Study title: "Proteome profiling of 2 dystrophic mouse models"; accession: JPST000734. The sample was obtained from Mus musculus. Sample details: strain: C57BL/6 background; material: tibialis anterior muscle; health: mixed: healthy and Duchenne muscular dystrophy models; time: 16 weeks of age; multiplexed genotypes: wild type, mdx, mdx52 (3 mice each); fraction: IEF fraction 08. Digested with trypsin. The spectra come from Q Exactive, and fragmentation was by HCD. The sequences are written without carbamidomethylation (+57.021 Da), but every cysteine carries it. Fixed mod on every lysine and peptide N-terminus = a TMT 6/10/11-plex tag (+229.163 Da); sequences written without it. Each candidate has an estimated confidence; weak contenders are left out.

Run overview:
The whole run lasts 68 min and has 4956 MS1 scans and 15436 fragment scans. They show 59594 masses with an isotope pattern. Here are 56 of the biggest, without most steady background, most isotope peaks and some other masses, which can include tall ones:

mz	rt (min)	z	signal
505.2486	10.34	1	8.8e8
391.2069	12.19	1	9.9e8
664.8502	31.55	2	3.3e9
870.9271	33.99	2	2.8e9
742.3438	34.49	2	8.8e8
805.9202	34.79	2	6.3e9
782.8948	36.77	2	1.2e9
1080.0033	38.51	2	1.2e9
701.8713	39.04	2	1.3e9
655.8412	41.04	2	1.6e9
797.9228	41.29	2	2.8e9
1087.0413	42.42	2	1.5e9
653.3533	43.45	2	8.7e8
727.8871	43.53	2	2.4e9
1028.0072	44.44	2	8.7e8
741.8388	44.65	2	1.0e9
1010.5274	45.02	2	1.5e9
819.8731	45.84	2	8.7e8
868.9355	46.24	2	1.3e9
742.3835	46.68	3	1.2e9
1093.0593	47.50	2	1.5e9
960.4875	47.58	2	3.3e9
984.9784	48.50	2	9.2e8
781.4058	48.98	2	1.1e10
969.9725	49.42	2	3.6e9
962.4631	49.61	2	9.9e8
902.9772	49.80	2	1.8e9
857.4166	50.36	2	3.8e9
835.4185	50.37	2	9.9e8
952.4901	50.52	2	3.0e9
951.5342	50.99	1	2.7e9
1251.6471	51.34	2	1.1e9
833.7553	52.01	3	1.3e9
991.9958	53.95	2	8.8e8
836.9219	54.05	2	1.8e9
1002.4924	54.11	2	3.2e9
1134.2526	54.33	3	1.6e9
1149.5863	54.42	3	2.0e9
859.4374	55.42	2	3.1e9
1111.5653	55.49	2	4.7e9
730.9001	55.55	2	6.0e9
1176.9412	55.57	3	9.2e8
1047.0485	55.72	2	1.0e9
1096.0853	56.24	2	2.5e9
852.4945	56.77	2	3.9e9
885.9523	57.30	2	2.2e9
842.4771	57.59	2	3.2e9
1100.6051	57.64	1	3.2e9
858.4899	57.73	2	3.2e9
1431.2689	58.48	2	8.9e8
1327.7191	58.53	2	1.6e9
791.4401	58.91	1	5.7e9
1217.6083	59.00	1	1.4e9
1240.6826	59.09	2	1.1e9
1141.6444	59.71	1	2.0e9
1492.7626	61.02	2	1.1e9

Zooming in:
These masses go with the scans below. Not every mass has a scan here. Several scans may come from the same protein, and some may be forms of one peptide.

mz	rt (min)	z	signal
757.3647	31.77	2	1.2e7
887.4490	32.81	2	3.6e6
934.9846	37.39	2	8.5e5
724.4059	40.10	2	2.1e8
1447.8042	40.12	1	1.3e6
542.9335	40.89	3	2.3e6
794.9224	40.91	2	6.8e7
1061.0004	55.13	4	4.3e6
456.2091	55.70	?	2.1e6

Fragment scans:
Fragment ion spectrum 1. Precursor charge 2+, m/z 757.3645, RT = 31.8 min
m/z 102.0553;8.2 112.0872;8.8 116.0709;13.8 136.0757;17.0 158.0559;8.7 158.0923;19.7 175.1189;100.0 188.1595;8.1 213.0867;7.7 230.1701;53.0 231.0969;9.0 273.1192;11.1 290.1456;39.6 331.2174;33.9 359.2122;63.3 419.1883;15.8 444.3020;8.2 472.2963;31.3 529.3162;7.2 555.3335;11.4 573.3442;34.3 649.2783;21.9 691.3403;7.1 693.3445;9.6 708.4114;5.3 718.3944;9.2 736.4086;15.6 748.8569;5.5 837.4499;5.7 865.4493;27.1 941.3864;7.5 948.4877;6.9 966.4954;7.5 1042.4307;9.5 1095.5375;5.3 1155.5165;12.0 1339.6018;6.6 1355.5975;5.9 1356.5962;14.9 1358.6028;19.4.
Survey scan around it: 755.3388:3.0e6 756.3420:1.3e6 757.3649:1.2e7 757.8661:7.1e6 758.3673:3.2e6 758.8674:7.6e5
Marked peaks:
175.12,y_1
290.15,y_2
419.19,y_3
649.28,y_5
941.39,y_7
1042.43,y_8
1155.52,y_9
359.21,b_1
472.30,b_2
573.34,b_3
736.41,b_4
865.45,b_5
966.50,b_6
1095.54,b_7
1339.60,b_9
158.09,y_1-NH3
273.12,y_2-NH3
555.33,b_3-H2O
718.39,b_4-H2O
948.49,b_6-H2O
331.22,a_1
444.30,a_2
708.41,a_4
837.45,a_5
748.86,precursor-NH3++
213.09,internal-Q[+0.9840]T-H2O
231.10,internal-Q[+0.9840]T
102.06,imm E
112.09,imm R-NH3
136.08,imm Y
230.17,cleaved tag
Rank 1: ELTYQ[+0.9840]TEEDR
Confidence: 99%
Runners-up: none
From: Myosin-4 (Myh4, Q5SX39) (or a close relative)

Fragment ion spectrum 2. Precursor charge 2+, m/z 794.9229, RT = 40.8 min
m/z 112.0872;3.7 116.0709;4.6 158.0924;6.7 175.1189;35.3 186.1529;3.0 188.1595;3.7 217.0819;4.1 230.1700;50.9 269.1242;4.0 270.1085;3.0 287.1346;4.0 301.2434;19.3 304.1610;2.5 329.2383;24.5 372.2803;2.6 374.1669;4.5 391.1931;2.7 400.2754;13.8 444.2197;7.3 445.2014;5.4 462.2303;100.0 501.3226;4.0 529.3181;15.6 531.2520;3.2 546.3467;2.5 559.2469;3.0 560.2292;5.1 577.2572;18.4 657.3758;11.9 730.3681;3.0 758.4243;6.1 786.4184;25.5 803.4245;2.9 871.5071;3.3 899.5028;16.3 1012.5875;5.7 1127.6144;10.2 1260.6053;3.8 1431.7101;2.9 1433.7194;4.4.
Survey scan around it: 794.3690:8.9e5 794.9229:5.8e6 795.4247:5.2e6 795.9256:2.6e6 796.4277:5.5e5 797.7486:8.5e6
Marked peaks:
175.12,y_1
304.16,y_2
391.19,y_3
462.23,y_4
577.26,y_5
803.42,y_7
1260.61,y_11
329.24,b_1
400.28,b_2
529.32,b_3
657.38,b_4
786.42,b_5
899.50,b_6
1012.59,b_7
1127.61,b_8
158.09,y_1-NH3
287.13,y_2-NH3
374.17,y_3-NH3
444.22,y_4-H2O
445.20,y_4-NH3
559.25,y_5-H2O
560.23,y_5-NH3
301.24,a_1
372.28,a_2
501.32,a_3
758.42,a_5
871.51,a_6
217.08,internal-SE
112.09,imm R-NH3
230.17,cleaved tag
Rank 1: VAEQELLDASER
Confidence: 99%
Runners-up: none
From: Myosin-4 (Myh4, Q5SX39)

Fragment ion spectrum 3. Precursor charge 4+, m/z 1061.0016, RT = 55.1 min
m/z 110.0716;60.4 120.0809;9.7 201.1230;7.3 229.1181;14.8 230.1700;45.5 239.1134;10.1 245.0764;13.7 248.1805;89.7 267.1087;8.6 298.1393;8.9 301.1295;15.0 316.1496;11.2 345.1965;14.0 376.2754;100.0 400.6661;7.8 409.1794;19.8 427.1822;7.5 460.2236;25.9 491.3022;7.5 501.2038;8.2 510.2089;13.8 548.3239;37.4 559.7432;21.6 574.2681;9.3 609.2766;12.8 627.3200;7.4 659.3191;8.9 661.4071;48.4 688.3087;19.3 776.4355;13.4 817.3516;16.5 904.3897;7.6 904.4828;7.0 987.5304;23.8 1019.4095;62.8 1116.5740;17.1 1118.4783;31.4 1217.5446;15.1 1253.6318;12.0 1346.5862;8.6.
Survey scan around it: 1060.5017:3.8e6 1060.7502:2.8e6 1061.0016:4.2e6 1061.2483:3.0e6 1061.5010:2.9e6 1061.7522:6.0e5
Marked peaks:
376.28,y_1
491.30,y_2
548.32,y_3
661.41,y_4
776.44,y_5
659.32,y_9++
345.20,b_1
460.22,b_2
574.27,b_3
688.31,b_4
817.35,b_5
904.39,b_6
1019.41,b_7
1118.48,b_8
1217.54,b_9
1346.59,b_10
987.53,y_7-CH4SO
1116.57,y_8-CH4SO
1253.63,y_9-CH4SO
627.32,y_9-CH4SO++
201.12,internal-SL
229.12,internal-VE
239.11,internal-HT
245.08,internal-DE
267.11,internal-HE
298.14,internal-VES-H2O
301.13,internal-YH
316.15,internal-VES
110.07,imm H
120.08,imm F
230.17,cleaved tag
Rank 1: DDNNESDVVESLDEIYHTGTFAQIHEM[+15.9949]QDLGDK with an M+2 precursor
Confidence: 95%
Runners-up: none
From: Lon protease homolog, mitochondrial (Lonp1, Q8CGK3)

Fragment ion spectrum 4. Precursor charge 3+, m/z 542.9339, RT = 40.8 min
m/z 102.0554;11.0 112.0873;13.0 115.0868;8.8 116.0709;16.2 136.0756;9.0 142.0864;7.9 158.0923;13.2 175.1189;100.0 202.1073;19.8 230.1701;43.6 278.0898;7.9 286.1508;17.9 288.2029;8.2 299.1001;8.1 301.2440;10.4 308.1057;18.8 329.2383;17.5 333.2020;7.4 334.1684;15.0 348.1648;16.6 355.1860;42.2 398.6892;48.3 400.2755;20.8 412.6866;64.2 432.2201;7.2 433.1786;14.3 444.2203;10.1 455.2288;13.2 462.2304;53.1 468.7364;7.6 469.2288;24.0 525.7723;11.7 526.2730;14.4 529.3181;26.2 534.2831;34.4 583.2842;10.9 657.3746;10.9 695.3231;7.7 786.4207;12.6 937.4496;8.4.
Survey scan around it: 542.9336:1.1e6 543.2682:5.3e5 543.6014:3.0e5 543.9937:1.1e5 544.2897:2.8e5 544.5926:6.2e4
Marked peaks: no ion series assigned
Rank 1: not identified

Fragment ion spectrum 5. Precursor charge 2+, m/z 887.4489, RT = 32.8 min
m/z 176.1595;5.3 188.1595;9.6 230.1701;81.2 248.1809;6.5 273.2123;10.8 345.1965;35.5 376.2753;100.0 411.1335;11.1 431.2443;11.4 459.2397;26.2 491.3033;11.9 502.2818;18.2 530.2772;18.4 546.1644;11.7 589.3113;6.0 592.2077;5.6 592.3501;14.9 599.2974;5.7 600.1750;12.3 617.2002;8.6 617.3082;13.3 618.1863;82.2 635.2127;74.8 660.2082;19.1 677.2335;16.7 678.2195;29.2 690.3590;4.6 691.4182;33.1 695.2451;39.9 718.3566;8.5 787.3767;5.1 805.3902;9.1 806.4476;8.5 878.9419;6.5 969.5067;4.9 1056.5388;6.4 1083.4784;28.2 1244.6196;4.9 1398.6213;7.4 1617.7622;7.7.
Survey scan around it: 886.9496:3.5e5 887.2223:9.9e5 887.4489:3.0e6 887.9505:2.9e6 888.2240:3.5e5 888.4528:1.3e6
Marked peaks:
376.28,y_1
491.30,y_2
592.35,y_3
691.42,y_4
806.45,y_5
969.51,y_6
1056.54,y_7
1244.62,y_9
345.20,b_1
459.24,b_2
530.28,b_3
617.31,b_4
718.36,b_5
805.39,b_6
1083.48,b_8
1398.62,b_11
599.30,b_4-H2O
787.38,b_6-H2O
431.24,a_2
502.28,a_3
589.31,a_4
690.36,a_5
878.94,precursor-NH3++
230.17,cleaved tag
Rank 1: N[+0.9840]NASTSYDVTDK
Confidence: 98%
Runners-up: none
From: Large ribosomal subunit protein uL3-like (Rpl3l, E9PWZ3)

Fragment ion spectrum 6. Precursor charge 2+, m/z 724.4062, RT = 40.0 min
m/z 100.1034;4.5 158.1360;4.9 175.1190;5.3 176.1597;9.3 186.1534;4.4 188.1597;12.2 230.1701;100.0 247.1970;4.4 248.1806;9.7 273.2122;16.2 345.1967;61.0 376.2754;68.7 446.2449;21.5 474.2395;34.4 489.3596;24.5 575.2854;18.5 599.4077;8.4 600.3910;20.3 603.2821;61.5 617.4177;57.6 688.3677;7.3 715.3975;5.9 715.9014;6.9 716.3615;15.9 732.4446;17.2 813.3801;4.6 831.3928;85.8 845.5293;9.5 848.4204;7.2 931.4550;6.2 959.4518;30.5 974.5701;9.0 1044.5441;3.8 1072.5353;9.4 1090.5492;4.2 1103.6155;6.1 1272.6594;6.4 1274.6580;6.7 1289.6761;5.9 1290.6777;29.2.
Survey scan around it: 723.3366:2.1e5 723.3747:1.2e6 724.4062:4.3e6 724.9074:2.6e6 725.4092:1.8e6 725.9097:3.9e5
Marked peaks:
376.28,y_1
489.36,y_2
617.42,y_3
732.44,y_4
845.53,y_5
974.57,y_6
1103.62,y_7
345.20,b_1
474.24,b_2
603.28,b_3
716.36,b_4
831.39,b_5
959.45,b_6
1072.54,b_7
599.41,y_3-H2O
600.39,y_3-NH3
813.38,b_5-H2O
446.24,a_2
575.29,a_3
688.37,a_4
931.46,a_6
1044.54,a_7
715.40,precursor-H2O++
230.17,cleaved tag
715.90,precursor-H2O++ iso1
Rank 1: DEEIDQLK
Confidence: 99%
Runners-up: none
From: Myosin-4 (Myh4, Q5SX39) (or a close relative)

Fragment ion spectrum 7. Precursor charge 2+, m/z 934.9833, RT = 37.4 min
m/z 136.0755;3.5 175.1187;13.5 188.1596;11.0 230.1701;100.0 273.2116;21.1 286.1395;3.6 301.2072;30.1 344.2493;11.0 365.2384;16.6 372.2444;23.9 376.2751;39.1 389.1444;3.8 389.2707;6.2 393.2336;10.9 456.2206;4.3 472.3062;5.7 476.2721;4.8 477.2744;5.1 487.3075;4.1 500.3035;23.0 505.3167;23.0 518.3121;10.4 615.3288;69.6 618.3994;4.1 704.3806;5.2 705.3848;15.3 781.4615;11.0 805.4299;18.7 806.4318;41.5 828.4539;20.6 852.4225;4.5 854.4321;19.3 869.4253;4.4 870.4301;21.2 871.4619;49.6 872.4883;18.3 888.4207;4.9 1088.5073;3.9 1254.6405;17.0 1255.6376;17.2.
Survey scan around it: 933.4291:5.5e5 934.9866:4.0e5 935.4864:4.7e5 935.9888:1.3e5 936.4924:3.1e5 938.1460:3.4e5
Marked peaks:
376.28,y_1
505.32,y_2
618.40,y_3
781.46,y_4
1254.64,y_9
301.21,b_1
372.24,b_2
500.30,b_3
615.33,b_4
888.42,b_7
1088.51,b_9
487.31,y_2-H2O
273.21,a_1
344.25,a_2
472.31,a_3
136.08,imm Y
230.17,cleaved tag
1255.64,y_9 iso1
Rank 1: AAQN[+0.9840]SGEAEYIEK
Confidence: 99%
Runners-up: none
From: Laminin subunit beta-1 (Lamb1, P02469)

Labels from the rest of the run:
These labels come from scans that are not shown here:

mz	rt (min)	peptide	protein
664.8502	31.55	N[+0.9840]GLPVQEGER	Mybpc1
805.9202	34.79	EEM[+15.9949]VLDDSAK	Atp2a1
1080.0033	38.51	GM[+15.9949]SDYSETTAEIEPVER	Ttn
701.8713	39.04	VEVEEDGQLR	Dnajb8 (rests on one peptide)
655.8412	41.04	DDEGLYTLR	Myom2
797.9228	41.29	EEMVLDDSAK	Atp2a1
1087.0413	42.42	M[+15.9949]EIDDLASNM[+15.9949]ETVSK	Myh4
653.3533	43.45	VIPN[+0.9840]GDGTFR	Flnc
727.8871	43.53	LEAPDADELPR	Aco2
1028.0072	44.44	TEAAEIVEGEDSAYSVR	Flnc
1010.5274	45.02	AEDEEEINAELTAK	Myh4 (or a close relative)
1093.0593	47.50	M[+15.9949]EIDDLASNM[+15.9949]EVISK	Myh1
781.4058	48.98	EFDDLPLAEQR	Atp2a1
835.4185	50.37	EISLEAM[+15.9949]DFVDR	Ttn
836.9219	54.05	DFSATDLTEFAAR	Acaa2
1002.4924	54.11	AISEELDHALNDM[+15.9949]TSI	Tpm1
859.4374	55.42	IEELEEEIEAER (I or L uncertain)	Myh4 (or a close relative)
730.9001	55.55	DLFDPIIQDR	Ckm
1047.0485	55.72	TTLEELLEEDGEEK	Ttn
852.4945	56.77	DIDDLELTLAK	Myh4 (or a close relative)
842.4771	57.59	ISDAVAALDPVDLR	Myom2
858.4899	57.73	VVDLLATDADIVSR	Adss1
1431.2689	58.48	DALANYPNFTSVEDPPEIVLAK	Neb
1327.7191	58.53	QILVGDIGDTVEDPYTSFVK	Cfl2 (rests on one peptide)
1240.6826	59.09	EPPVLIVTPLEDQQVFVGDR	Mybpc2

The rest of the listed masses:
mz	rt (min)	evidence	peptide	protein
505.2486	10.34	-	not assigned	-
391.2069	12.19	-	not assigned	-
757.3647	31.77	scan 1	ELTYQ[+0.9840]TEEDR	Myh4 (or a close relative)
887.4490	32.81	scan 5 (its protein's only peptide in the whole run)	N[+0.9840]NASTSYDVTDK	Rpl3l (rests on one peptide)
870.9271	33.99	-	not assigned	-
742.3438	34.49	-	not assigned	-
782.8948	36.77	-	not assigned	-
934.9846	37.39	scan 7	AAQN[+0.9840]SGEAEYIEK	Lamb1
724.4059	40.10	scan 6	DEEIDQLK	Myh4 (or a close relative)
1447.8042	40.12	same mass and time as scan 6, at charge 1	DEEIDQLK	Myh4 (or a close relative)
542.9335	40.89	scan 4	not assigned	-
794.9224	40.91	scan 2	VAEQELLDASER	Myh4
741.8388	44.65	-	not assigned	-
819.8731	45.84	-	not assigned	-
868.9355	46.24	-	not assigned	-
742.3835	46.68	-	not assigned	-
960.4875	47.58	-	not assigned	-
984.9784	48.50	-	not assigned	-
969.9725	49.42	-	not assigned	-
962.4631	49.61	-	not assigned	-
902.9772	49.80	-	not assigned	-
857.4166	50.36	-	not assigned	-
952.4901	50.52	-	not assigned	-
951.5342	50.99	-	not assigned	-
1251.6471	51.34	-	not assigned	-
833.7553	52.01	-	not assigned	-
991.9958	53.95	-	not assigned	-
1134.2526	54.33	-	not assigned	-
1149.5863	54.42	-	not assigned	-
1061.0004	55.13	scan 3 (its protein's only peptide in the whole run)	DDNNESDVVESLDEIYHTGTFAQIHEM[+15.9949]QDLGDK with an M+2 precursor	Lonp1 (rests on one peptide)
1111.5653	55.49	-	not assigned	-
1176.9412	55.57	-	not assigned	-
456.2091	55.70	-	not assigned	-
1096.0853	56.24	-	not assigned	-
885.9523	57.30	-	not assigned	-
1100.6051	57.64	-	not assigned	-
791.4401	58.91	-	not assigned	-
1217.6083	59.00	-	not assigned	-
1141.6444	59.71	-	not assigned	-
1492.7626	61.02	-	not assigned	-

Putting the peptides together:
- Scans 1, 2 and 6: 3 peptides of Myosin-4 (Myh4, Q5SX39). These scans cover residues 1584-1591, 1705-1716 and 1853-1862 of its 1939 residues. 2 of the peptides could also come from a close relative.